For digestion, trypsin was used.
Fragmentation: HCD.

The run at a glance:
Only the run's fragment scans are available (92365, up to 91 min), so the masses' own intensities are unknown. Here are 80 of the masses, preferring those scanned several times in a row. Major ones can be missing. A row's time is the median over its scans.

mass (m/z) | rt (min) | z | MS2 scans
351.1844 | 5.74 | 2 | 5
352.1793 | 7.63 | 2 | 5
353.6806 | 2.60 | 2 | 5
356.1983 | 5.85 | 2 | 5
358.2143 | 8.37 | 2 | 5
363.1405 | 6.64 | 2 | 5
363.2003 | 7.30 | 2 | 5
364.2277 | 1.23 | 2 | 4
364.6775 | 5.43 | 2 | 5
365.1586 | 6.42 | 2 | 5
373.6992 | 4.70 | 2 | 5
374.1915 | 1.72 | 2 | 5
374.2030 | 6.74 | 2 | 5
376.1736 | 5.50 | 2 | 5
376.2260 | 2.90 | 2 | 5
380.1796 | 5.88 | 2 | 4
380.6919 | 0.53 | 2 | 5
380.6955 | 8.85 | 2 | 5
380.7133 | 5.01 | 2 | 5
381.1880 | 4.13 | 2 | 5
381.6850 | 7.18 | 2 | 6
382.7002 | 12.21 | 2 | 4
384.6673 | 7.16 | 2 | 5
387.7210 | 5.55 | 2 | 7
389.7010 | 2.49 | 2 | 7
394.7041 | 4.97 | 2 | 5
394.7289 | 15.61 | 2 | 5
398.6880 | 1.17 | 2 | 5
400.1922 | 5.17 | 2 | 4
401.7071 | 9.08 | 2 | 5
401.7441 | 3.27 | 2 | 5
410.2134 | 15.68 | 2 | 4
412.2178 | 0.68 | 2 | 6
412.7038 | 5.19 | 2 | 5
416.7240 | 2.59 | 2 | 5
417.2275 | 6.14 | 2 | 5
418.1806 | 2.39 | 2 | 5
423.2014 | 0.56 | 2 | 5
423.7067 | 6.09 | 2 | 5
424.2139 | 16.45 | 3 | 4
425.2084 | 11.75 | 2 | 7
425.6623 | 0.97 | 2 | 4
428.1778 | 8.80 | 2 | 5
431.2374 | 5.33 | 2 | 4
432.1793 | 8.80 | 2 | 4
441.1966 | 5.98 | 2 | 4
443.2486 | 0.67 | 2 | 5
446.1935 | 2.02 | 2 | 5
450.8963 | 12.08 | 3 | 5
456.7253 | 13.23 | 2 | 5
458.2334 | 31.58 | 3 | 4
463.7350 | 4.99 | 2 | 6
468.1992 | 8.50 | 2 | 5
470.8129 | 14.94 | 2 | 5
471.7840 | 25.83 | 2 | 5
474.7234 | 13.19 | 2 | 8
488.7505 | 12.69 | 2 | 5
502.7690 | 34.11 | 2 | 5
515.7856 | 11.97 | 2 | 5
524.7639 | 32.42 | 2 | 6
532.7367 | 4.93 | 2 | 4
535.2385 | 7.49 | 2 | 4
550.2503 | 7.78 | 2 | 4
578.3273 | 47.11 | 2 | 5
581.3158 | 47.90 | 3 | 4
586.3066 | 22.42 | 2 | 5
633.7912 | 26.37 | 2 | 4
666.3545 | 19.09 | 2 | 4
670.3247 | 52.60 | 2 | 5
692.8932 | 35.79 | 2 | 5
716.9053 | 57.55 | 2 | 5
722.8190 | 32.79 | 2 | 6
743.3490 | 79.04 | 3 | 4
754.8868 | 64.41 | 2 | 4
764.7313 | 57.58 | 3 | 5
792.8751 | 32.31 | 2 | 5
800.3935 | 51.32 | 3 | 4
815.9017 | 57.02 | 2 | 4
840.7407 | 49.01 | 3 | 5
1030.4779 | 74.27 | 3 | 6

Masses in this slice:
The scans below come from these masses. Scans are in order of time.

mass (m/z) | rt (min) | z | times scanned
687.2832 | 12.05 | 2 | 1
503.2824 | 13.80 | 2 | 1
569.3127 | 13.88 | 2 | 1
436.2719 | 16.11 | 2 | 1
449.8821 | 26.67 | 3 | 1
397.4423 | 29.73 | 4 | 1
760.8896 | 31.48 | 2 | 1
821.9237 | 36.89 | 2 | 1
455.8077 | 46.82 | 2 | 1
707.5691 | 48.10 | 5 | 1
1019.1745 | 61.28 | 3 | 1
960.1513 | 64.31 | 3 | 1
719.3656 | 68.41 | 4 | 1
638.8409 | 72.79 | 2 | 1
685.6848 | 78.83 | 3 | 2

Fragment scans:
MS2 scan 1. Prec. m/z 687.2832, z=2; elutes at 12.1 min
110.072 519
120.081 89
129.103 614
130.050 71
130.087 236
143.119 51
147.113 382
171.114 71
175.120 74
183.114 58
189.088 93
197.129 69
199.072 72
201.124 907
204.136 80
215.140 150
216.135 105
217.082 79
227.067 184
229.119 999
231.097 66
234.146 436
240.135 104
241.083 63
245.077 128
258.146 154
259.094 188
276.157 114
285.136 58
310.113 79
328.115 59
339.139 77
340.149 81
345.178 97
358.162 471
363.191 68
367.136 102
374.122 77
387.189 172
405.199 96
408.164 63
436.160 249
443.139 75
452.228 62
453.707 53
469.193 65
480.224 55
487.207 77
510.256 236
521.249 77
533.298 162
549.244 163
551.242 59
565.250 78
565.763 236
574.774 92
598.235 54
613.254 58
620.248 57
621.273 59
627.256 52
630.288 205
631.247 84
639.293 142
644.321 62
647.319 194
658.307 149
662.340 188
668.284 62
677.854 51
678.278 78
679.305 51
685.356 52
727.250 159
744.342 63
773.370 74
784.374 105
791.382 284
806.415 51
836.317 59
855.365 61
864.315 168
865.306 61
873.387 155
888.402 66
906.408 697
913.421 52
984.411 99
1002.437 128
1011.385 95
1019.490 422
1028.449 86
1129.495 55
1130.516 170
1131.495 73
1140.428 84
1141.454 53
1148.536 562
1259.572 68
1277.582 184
Suggested sequence: [Acetyl]-SDTDEHHFESK (firm)
Interpreted peaks:
imm H: 110.072
imm F: 120.081
y1-H2O: 129.103
b1: 130.050
y1-NH3: 130.087
y1: 147.113
y2-H2O: 216.135
a2: 217.082
b2-H2O: 227.067
y2: 234.146
b2: 245.077
b3-H2O: 328.115
y3-H2O: 345.178
y3: 363.191
b4-H2O: 443.139
y4: 510.256
int(EHHF): 551.242
y9^2+: 565.250
y5-NH3: 630.288
y5: 647.319
precursor-H2O^2+: 678.278
b6: 727.250
y6: 784.374
a7: 836.317
b7: 864.315
y7: 913.421
b8: 1011.385
y8: 1028.449
y9: 1129.495
b9: 1140.428

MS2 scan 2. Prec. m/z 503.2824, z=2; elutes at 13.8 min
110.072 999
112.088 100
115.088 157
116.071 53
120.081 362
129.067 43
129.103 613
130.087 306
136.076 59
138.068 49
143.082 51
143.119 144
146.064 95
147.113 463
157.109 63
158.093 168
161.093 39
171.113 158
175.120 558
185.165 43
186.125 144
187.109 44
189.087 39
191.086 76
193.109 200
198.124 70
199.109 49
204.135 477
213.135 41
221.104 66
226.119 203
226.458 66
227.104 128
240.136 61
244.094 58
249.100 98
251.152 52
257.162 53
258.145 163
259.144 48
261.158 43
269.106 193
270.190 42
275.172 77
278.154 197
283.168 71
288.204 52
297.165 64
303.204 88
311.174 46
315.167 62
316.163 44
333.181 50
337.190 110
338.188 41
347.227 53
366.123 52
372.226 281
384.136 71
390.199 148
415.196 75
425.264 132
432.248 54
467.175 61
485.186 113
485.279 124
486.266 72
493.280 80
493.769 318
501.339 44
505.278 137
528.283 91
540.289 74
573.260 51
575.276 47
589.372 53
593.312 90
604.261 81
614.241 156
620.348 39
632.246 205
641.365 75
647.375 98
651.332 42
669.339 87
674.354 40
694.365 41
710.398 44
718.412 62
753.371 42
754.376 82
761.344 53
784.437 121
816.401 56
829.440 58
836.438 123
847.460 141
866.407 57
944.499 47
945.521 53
Suggested sequence: REEILSTR selected as M+2 (good)
Interpreted peaks:
imm R-NH3: 112.088
y1-H2O: 157.109
y1-NH3: 158.093
y1: 175.120
y2-NH3: 259.144
b3: 415.196
precursor-H2O^2+: 493.280
precursor-NH3^2+: 493.769
b4: 528.283
y5: 589.372
b5: 641.365
b6-H2O: 710.398
y6: 718.412
b7: 829.440
y7: 847.460

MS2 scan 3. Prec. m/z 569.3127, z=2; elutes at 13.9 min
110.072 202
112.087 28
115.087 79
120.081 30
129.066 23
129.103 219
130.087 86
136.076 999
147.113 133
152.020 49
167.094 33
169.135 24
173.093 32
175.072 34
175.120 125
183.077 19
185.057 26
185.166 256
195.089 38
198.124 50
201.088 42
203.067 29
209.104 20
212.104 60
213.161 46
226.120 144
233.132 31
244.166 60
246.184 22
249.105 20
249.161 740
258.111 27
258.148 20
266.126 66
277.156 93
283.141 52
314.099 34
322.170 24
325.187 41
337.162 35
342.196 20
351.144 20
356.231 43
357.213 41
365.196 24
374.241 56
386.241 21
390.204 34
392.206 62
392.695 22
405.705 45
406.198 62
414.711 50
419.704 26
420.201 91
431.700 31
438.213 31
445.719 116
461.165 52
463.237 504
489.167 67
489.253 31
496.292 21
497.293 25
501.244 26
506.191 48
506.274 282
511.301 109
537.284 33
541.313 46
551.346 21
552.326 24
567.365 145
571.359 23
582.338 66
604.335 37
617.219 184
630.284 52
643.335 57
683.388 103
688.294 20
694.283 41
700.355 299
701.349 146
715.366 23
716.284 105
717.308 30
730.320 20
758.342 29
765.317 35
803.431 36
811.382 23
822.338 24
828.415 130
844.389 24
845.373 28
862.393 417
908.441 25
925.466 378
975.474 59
Suggested sequence: LVPQGHPYAR (firm)
Interpreted peaks:
imm H: 110.072
imm R-NH3: 112.087
imm Y: 136.076
y1: 175.120
a2: 185.166
b2: 213.161
int(PQG): 283.141
y5^2+: 322.170
int(VPQ): 325.187
y7-NH3^2+: 406.198
y7^2+: 414.711
int(PQGH): 420.201
y8^2+: 463.237
y4-NH3: 489.253
y4: 506.274
y5: 643.335
y6: 700.355
y7-NH3: 811.382
y7: 828.415
y8-NH3: 908.441
y8: 925.466

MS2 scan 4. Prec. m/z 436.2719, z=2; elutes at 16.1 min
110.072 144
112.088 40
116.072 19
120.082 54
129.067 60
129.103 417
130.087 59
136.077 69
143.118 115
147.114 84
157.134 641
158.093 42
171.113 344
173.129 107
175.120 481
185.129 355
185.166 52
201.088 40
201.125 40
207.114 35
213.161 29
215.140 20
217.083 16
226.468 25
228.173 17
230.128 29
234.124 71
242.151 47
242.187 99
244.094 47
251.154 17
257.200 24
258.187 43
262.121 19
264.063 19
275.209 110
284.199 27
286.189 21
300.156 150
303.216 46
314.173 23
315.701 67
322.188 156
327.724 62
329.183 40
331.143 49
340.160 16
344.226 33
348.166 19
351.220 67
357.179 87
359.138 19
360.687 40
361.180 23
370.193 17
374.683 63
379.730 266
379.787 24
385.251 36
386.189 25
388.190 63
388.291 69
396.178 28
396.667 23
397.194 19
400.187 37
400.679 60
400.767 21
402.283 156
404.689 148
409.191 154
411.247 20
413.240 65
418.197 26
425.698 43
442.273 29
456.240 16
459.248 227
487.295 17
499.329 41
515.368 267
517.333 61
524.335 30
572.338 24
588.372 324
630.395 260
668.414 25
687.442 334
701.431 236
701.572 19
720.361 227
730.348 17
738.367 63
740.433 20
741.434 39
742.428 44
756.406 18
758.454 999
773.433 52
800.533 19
Suggested sequence: IGADIVKR (firm)
Interpreted peaks:
imm R-NH3: 112.088
a2: 143.118
y1-NH3: 158.093
b2: 171.113
y1: 175.120
b3: 242.151
int(GAD): 244.094
y4^2+: 258.187
y2-NH3: 286.189
int(ADI): 300.156
y2: 303.216
y5^2+: 315.701
a4: 329.183
y6^2+: 351.220
b4: 357.179
y7^2+: 379.730
y3: 402.283
y4: 515.368
y5: 630.395
y6: 701.431
y7-NH3: 741.434
y7: 758.454

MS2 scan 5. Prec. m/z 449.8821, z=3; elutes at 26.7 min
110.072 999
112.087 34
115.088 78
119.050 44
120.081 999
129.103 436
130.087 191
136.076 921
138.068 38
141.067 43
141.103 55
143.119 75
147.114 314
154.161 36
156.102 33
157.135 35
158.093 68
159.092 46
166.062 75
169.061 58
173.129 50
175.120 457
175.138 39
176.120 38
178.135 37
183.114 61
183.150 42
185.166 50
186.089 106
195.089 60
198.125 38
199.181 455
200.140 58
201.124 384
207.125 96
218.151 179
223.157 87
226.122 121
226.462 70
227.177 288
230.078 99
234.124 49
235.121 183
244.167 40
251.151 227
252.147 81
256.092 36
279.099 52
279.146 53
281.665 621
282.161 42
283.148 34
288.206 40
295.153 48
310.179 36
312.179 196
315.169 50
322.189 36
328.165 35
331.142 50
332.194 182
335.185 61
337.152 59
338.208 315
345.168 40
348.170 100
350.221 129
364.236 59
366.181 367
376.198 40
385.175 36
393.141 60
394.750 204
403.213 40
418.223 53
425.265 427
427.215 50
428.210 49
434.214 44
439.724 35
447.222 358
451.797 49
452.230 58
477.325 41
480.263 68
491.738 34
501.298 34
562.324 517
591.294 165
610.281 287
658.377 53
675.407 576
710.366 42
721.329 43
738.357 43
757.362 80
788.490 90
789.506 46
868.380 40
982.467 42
Suggested sequence: DIHPQFYDNAK (firm)
Interpreted peaks:
imm H: 110.072
imm F: 120.081
y1-H2O: 129.103
y1-NH3: 130.087
imm Y: 136.076
y1: 147.114
int(NA-CO): 158.093
int(NA): 186.089
int(PQ-CO): 198.125
y2-H2O: 200.140
a2: 201.124
int(HP-CO): 207.125
y2: 218.151
int(IH-CO): 223.157
int(PQ): 226.122
int(DN): 230.078
int(HP): 235.121
int(IH): 251.151
int(YD): 279.099
y3-NH3: 315.169
y3: 332.194
b3-H2O: 348.170
b3: 366.181
int(YDN): 393.141
y4: 447.222
y8^2+: 491.738
b5: 591.294
y5: 610.281
a6: 710.366
b6-NH3: 721.329
b6: 738.357
y6: 757.362
y7-NH3: 868.380
y8: 982.467

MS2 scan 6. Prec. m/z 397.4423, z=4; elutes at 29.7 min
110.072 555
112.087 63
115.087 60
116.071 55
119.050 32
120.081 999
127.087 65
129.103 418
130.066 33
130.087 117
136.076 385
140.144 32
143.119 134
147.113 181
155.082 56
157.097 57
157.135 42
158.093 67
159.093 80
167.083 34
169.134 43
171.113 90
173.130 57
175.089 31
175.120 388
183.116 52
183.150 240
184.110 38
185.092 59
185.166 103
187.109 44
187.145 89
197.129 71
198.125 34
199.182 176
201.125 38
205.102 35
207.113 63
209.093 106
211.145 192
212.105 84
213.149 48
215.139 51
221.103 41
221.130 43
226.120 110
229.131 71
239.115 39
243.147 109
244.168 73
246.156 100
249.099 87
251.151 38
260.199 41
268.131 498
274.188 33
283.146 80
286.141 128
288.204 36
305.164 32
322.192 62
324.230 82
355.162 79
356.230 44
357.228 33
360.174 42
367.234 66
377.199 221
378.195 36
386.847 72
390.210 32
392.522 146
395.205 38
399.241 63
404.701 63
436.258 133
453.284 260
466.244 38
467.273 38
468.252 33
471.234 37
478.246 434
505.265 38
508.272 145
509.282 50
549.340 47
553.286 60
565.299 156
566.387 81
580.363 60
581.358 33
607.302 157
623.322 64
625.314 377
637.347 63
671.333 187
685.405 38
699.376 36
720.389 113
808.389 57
Suggested sequence: SQHEPSLHYWFR (good)
Interpreted peaks:
imm H: 110.072
imm R-NH3: 112.087
imm F: 120.081
imm Y: 136.076
y1-NH3: 158.093
imm W: 159.093
y1: 175.120
y2-NH3: 305.164
y2: 322.192
y5^2+: 404.701
y3: 508.272
y8^2+: 553.286
y4: 671.333
y5: 808.389

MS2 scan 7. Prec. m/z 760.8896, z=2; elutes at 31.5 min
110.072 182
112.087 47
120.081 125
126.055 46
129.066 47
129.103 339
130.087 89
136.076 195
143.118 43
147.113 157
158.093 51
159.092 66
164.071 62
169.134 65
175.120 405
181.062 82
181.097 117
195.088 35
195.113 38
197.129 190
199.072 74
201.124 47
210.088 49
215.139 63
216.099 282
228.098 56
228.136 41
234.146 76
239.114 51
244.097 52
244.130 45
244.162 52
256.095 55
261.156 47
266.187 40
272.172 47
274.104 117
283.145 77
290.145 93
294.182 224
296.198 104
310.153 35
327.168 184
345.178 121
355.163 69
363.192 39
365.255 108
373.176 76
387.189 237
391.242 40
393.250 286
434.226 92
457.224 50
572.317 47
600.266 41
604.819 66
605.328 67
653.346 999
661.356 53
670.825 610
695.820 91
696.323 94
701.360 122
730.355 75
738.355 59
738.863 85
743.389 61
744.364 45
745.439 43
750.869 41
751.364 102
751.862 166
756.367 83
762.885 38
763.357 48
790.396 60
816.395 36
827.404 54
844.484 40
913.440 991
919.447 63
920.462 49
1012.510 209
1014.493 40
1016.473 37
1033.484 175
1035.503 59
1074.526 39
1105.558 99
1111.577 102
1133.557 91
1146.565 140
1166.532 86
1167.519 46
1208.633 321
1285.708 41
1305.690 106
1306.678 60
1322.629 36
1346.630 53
Suggested sequence: TNPPVVPDESVNPR (firm)
Interpreted peaks:
imm R-NH3: 112.087
y1-NH3: 158.093
y1: 175.120
b2-NH3: 199.072
b2: 216.099
y2: 272.172
int(PPV): 294.182
int(PVV): 296.198
int(PPVV): 393.250
y8^2+: 457.224
y5: 572.317
y11^2+: 604.819
int(PPVVPD): 605.328
y12^2+: 653.346
y6: 701.360
y7: 816.395
y8: 913.440
y9: 1012.510
y10: 1111.577
y11: 1208.633
y12: 1305.690

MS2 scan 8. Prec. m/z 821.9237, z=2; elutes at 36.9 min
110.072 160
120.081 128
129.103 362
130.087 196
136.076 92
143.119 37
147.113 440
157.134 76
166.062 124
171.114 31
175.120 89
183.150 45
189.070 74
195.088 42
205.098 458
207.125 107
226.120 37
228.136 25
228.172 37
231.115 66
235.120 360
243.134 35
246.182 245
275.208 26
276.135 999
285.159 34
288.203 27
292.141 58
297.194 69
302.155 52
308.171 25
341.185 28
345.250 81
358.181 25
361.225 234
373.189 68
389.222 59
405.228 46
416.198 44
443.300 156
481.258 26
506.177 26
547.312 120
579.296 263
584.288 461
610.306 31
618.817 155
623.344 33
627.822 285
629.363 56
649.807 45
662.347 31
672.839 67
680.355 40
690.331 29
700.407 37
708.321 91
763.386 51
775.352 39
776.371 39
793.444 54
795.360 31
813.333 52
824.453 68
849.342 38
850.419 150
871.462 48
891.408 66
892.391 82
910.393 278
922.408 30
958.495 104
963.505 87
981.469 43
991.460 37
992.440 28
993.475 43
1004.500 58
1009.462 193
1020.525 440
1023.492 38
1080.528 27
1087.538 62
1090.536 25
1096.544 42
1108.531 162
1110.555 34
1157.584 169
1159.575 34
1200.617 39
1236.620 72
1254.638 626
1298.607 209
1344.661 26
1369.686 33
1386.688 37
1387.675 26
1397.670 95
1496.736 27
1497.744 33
Suggested sequence: FGAIPHGLSTDSDVVK (firm)
Interpreted peaks:
imm H: 110.072
imm F: 120.081
y1-H2O: 129.103
y1-NH3: 130.087
int(GL-CO): 143.119
y1: 147.113
int(GL): 171.114
int(HG): 195.088
b2: 205.098
int(PH-CO): 207.125
y2-H2O: 228.172
int(PH): 235.120
y2: 246.182
b3: 276.135
int(PHG): 292.141
int(HGL): 308.171
y3: 345.250
a4: 361.225
b4: 389.222
int(IPHG): 405.228
y5: 547.312
y11^2+: 579.296
y12-H2O^2+: 618.817
y12^2+: 627.822
b13^2+: 649.807
b7: 680.355
b14-H2O^2+: 690.331
y7: 763.386
b8: 793.444
y8: 850.419
y9: 963.505
y10: 1020.525
b11: 1096.544
y11: 1157.584
y12-H2O: 1236.620
y12: 1254.638
b13: 1298.607
a14: 1369.686
b14: 1397.670
b15: 1496.736
b15 isotope: 1497.744

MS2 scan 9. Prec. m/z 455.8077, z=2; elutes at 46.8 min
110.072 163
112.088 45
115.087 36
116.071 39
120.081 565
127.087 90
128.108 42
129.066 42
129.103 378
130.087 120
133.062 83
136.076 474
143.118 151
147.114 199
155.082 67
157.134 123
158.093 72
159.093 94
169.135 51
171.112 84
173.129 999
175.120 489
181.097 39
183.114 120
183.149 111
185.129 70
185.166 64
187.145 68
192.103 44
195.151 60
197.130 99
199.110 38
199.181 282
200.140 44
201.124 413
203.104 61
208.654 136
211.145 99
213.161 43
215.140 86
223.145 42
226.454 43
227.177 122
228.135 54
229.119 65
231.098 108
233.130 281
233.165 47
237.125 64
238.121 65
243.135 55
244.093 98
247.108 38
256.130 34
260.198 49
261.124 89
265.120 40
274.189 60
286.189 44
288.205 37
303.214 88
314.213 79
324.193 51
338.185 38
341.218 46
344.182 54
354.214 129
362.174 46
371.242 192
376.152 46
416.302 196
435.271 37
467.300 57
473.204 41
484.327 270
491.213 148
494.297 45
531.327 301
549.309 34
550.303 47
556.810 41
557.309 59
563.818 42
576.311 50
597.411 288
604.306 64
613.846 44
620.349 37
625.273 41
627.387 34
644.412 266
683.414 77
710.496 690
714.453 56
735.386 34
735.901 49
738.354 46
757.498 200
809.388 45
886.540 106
Suggested sequence: TVLILPVR (firm)
Interpreted peaks:
imm R-NH3: 112.088
y1-NH3: 158.093
a2: 173.129
y1: 175.120
b2-H2O: 183.114
b2: 201.124
y2: 274.189
b3: 314.213
y3-NH3: 354.214
y3: 371.242
y4-NH3: 467.300
y4: 484.327
y5: 597.411
y6: 710.496
Looks chimeric with: LPYTEILDLKR/3 at m/z 454.27, with b2 211.145, y2 303.214, y3 416.302, y4 531.327, y5 644.412, y6 757.498, y7 886.540

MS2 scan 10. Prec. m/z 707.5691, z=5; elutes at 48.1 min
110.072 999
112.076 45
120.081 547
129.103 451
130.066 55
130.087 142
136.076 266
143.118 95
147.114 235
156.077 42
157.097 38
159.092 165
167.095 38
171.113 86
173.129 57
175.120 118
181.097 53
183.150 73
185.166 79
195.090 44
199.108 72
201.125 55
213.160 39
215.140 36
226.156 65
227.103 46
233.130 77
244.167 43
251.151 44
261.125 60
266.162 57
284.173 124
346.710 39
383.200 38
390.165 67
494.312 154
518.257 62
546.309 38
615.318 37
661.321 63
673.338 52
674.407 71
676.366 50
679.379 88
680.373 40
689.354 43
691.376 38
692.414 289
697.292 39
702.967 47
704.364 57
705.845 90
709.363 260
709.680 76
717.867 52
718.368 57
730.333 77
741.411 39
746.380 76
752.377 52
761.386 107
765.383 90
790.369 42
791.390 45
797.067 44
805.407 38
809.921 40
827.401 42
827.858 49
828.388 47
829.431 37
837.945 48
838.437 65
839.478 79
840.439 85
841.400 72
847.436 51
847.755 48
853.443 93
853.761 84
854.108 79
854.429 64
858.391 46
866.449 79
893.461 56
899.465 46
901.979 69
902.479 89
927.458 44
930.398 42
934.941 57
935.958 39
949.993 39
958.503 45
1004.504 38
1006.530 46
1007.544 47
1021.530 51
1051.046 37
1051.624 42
Suggested sequence: KPYEPPQWASHLSPLPSHTFSLGHFPTPIHK (firm)
Interpreted peaks:
imm H: 110.072
imm F: 120.081
y1-H2O: 129.103
y1-NH3: 130.087
imm Y: 136.076
int(LG-CO): 143.118
y1: 147.114
imm W: 159.092
int(GH-CO): 167.095
int(LG): 171.113
int(LS-CO): 173.129
int(PT-H2O): 181.097
int(GH): 195.090
int(PT): 199.108
int(LS): 201.125
b2: 226.156
int(EP): 227.103
int(PY-CO): 233.130
int(HL): 251.151
int(PY): 261.125
y2-H2O: 266.162
y2: 284.173
y6^2+: 346.710
int(PYE): 390.165
y4: 494.312
b4: 518.257
int(PTPIH): 546.309
b5: 615.318
b11^2+: 661.321
y6-H2O: 674.407
y6: 692.414
b12-NH3^2+: 709.363
b12^2+: 717.867
b12^2+ isotope: 718.368
y13^2+: 741.411
b13-H2O^2+: 752.377
b13^2+: 761.386
y14^2+: 809.921
y7: 839.478
b7: 840.439
y15^2+: 853.443
b15^2+: 866.449
y16-NH3^2+: 893.461
y16^2+: 901.979
y16^2+ isotope: 902.479
b17-NH3^2+: 949.993
b17^2+: 958.503

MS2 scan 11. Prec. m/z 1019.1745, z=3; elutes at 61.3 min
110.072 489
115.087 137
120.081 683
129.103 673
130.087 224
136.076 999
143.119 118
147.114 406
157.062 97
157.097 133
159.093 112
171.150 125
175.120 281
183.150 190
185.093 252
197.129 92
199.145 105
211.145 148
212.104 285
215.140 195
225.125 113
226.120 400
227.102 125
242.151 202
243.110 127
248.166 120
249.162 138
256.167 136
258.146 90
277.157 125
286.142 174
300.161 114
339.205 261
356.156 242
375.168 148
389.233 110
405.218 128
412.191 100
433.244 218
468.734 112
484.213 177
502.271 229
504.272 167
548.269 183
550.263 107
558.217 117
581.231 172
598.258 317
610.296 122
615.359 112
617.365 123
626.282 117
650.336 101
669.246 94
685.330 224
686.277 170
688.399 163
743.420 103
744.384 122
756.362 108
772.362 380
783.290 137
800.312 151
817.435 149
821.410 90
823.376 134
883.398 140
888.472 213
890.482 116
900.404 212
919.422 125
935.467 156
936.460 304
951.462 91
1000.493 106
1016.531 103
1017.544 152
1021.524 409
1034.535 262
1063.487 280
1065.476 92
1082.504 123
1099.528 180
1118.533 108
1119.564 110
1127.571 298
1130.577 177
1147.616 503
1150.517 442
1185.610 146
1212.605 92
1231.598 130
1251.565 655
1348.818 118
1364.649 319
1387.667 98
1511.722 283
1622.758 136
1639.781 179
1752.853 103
Suggested sequence: GEVVLGEHNVLPNYFEQNQAEALDLEK (firm)
Interpreted peaks:
imm H: 110.072
imm F: 120.081
y1-H2O: 129.103
y1-NH3: 130.087
imm Y: 136.076
y1: 147.114
a3: 258.146
b3: 286.142
int(PNY): 375.168
y4: 504.272
y12-H2O^2+: 685.330
y6: 688.399
y7: 817.435
b8: 821.410
y8: 888.472
b9: 935.467
y9: 1016.531
b10: 1034.535
y10: 1130.577
b11: 1147.616
y12: 1387.667
Looks chimeric with: SDPSGNQNPQLYIQFLTSYQSHDGQTK/3 at m/z 1018.48, with y4 433.244, y5 548.269, b6 558.217, b7 686.277, y7 772.362, y9 1063.487, y10 1150.517, y11 1251.565, y12 1364.649, y13 1511.722, y14 1639.781

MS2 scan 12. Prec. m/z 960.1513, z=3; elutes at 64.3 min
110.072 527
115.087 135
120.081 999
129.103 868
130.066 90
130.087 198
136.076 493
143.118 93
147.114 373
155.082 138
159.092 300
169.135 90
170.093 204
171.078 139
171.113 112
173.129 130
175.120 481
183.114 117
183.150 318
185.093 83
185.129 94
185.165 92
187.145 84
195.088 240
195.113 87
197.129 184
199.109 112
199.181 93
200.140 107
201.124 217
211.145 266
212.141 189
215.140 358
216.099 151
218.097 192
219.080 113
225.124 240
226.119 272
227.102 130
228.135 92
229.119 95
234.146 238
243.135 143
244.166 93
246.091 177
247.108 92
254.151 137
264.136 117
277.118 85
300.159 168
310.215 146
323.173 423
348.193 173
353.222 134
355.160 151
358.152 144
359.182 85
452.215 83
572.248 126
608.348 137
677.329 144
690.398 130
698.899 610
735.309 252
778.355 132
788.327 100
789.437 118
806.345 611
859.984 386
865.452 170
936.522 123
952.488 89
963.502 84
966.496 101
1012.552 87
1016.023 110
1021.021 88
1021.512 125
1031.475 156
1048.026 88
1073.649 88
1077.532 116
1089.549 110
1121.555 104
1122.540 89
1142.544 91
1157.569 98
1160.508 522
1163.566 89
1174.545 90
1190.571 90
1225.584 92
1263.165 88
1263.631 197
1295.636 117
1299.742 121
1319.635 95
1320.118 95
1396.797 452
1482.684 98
Suggested sequence: HFDTAYAPGAEPPQPPEGPIVVFINSK (good)
Interpreted peaks:
imm H: 110.072
imm F: 120.081
y1-H2O: 129.103
y1-NH3: 130.087
imm Y: 136.076
y1: 147.114
int(APG): 226.119
y2: 234.146
int(PIV): 310.215
int(PPQ): 323.173
y3: 348.193
b8^2+: 452.215
b5: 572.248
y5: 608.348
y6-NH3: 690.398
y13^2+: 698.899
b6: 735.309
a7: 778.355
b7-H2O: 788.327
y7-NH3: 789.437
b7: 806.345
y16^2+: 859.984
y25^3+: 865.452
b10: 1031.475
y10: 1073.649
b21-H2O^2+: 1077.532
b11: 1160.508
y12: 1299.742
y13: 1396.797
b14: 1482.684

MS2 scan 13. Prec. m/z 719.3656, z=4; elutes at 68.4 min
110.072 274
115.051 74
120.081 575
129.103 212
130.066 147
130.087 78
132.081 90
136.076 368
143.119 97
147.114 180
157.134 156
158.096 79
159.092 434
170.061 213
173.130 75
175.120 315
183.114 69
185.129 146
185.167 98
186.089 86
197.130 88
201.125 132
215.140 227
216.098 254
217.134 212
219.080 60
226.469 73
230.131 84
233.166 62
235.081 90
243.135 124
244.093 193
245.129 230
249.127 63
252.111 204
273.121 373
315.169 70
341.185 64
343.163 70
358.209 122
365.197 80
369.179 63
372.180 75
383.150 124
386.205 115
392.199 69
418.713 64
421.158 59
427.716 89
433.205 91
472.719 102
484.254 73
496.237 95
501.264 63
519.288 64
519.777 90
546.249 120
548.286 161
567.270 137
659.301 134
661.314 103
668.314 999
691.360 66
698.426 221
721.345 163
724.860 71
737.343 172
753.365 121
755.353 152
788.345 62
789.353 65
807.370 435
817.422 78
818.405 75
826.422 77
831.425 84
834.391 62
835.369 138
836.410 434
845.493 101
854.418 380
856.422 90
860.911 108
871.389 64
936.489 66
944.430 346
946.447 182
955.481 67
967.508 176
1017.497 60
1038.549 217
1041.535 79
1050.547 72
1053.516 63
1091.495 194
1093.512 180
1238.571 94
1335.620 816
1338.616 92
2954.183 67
Suggested sequence: MNHLATSVIALSQGIPFFHSGDEMLR selected as M+3 (firm)
Interpreted peaks:
imm H: 110.072
imm F: 120.081
int(LA-CO): 157.134
int(LS-CO): 173.130
y1: 175.120
int(LS-H2O): 183.114
int(LA): 185.129
int(QG): 186.089
int(LS): 201.125
int(SQ): 216.098
int(PF-CO): 217.134
int(PF): 245.129
int(NH): 252.111
int(SQG): 273.121
int(NHL): 365.197
b7-H2O^2+: 369.179
b3: 383.150
int(LSQG): 386.205
int(PFF): 392.199
b8-H2O^2+: 418.713
b8^2+: 427.716
y8^2+: 472.719
b9^2+: 484.254
b4: 496.237
b10^2+: 519.777
y9^2+: 546.249
y4: 548.286
b5: 567.270
y11-H2O^2+: 659.301
b6: 668.314
y12^2+: 724.860
b7-H2O: 737.343
y13^2+: 753.365
b7: 755.353
y7-H2O: 789.353
y7: 807.370
b23^3+: 818.405
a8: 826.422
b8-H2O: 836.410
b8: 854.418
y15^2+: 860.911
y8: 944.430
b9: 967.508
b10: 1038.549
y19-NH3^2+: 1050.547
y9: 1091.495
y10: 1238.571
y11: 1335.620

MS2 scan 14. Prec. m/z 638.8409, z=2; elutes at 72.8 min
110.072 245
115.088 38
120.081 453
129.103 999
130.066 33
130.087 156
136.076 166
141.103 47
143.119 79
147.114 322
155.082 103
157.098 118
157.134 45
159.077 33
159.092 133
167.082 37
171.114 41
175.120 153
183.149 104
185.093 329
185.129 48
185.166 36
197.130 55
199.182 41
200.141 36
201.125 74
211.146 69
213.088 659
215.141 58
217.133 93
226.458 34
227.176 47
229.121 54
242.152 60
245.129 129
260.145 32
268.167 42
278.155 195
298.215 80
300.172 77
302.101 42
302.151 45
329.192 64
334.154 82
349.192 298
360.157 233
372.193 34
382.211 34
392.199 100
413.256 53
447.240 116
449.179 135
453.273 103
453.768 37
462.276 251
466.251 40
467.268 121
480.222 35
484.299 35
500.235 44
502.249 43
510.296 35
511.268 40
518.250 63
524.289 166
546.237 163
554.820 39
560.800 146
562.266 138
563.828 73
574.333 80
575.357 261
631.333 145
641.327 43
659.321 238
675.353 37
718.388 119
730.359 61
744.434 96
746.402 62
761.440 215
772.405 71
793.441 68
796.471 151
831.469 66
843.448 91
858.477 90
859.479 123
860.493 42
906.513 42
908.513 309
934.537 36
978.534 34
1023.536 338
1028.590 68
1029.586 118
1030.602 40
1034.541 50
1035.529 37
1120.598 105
Suggested sequence: GVPDFWLIAMK (firm)
Interpreted peaks:
imm F: 120.081
a2: 129.103
y1-NH3: 130.087
y1: 147.114
b2: 157.098
imm W: 159.092
y2-H2O: 260.145
y2: 278.155
int(LIA): 298.215
y3: 349.192
int(PDF): 360.157
int(WLI): 413.256
int(FWL): 447.240
y4: 462.276
int(PDFW): 546.237
y9^2+: 560.800
int(DFWL): 562.266
y5: 575.357
int(PDFWL): 659.321
y6: 761.440
int(PDFWLI): 772.405
y7: 908.513
y8: 1023.536
y9: 1120.598

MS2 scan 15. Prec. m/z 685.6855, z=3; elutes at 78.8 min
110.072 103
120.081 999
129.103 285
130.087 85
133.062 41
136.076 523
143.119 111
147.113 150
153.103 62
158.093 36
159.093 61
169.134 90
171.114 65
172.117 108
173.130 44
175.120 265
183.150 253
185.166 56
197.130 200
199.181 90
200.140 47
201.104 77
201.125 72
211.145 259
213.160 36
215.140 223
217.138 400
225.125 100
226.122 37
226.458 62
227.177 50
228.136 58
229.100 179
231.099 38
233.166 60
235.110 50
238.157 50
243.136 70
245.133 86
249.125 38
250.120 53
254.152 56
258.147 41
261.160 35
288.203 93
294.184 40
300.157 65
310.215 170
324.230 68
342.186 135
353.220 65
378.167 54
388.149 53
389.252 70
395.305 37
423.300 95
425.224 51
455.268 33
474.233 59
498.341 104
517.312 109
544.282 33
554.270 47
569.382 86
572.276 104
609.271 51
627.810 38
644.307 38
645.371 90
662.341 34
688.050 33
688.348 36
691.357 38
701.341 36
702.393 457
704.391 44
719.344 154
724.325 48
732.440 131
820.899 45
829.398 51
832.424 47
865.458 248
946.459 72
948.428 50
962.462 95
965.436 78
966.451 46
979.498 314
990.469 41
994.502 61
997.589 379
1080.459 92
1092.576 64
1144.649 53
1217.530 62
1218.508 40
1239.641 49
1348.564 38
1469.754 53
Suggested sequence: MLPMITEFINYGQQTIR (firm)
Interpreted peaks:
imm F: 120.081
imm Y: 136.076
y1-NH3: 158.093
y1: 175.120
a2: 217.138
b2: 245.133
y2: 288.203
b3: 342.186
int(TEF): 378.167
y3: 389.252
int(LPMI): 455.268
y4: 517.312
int(PMITE): 572.276
y5: 645.371
y6: 702.393
int(PMITEF): 719.344
y7: 865.458
y8: 979.498
y9: 1092.576
y12: 1469.754

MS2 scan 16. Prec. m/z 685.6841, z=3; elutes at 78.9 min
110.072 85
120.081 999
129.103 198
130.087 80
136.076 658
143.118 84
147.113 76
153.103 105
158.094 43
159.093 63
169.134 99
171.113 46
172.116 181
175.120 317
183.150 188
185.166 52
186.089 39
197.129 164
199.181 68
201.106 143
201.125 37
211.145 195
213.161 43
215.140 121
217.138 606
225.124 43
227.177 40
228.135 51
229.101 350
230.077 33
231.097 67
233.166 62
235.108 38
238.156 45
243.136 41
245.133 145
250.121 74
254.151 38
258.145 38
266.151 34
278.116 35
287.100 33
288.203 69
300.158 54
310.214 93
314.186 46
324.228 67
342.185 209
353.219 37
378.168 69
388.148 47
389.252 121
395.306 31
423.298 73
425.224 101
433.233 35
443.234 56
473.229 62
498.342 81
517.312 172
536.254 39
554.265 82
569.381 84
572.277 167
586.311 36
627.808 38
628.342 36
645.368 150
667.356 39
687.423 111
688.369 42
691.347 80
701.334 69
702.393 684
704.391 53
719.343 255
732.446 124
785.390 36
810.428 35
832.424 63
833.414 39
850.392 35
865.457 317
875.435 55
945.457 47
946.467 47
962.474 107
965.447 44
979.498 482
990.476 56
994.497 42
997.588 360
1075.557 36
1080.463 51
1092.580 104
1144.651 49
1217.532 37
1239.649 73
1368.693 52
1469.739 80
The same precursor as scan 15 and at about the same time. The peaks in common include that scan's y3, y4, y5, y6, y7, y8, y9 and y12.
Suggested sequence: MLPMITEFINYGQQTIR (firm)
Interpreted peaks:
imm F: 120.081
imm Y: 136.076
y1-NH3: 158.094
y1: 175.120
int(LP-CO): 183.150
int(GQ): 186.089
int(IT-H2O): 197.129
int(PM-CO): 201.106
int(LP): 211.145
int(IT): 215.140
a2: 217.138
int(IN): 228.135
int(PM): 229.101
int(TE): 231.097
b2: 245.133
int(NY-CO): 250.121
int(NY): 278.116
y2: 288.203
a3: 314.186
b3: 342.185
int(TEF): 378.168
y3: 389.252
y7^2+: 433.233
int(PMIT): 443.234
b4: 473.229
y4: 517.312
int(PMITE): 572.277
b5: 586.311
y5-NH3: 628.342
y5: 645.368
y6: 702.393
int(PMITEF): 719.343
y7: 865.457
b8-H2O: 945.457
b8-H2O isotope: 946.467
y8-NH3: 962.474
y8: 979.498
y9-NH3: 1075.557
y9: 1092.580
y10: 1239.649
y11: 1368.693
y12: 1469.739

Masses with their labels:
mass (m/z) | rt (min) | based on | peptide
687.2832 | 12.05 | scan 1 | [Acetyl]-SDTDEHHFESK
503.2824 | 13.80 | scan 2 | REEILSTR selected as M+2
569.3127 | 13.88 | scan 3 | LVPQGHPYAR
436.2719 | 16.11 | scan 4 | IGADIVKR
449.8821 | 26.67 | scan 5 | DIHPQFYDNAK
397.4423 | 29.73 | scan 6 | SQHEPSLHYWFR
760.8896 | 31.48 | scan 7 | TNPPVVPDESVNPR
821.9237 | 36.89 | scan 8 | FGAIPHGLSTDSDVVK
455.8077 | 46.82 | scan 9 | TVLILPVR
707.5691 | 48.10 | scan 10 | KPYEPPQWASHLSPLPSHTFSLGHFPTPIHK
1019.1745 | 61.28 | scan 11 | GEVVLGEHNVLPNYFEQNQAEALDLEK
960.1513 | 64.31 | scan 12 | HFDTAYAPGAEPPQPPEGPIVVFINSK
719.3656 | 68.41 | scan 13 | MNHLATSVIALSQGIPFFHSGDEMLR selected as M+3
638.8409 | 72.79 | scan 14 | GVPDFWLIAMK
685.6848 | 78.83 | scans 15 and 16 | MLPMITEFINYGQQTIR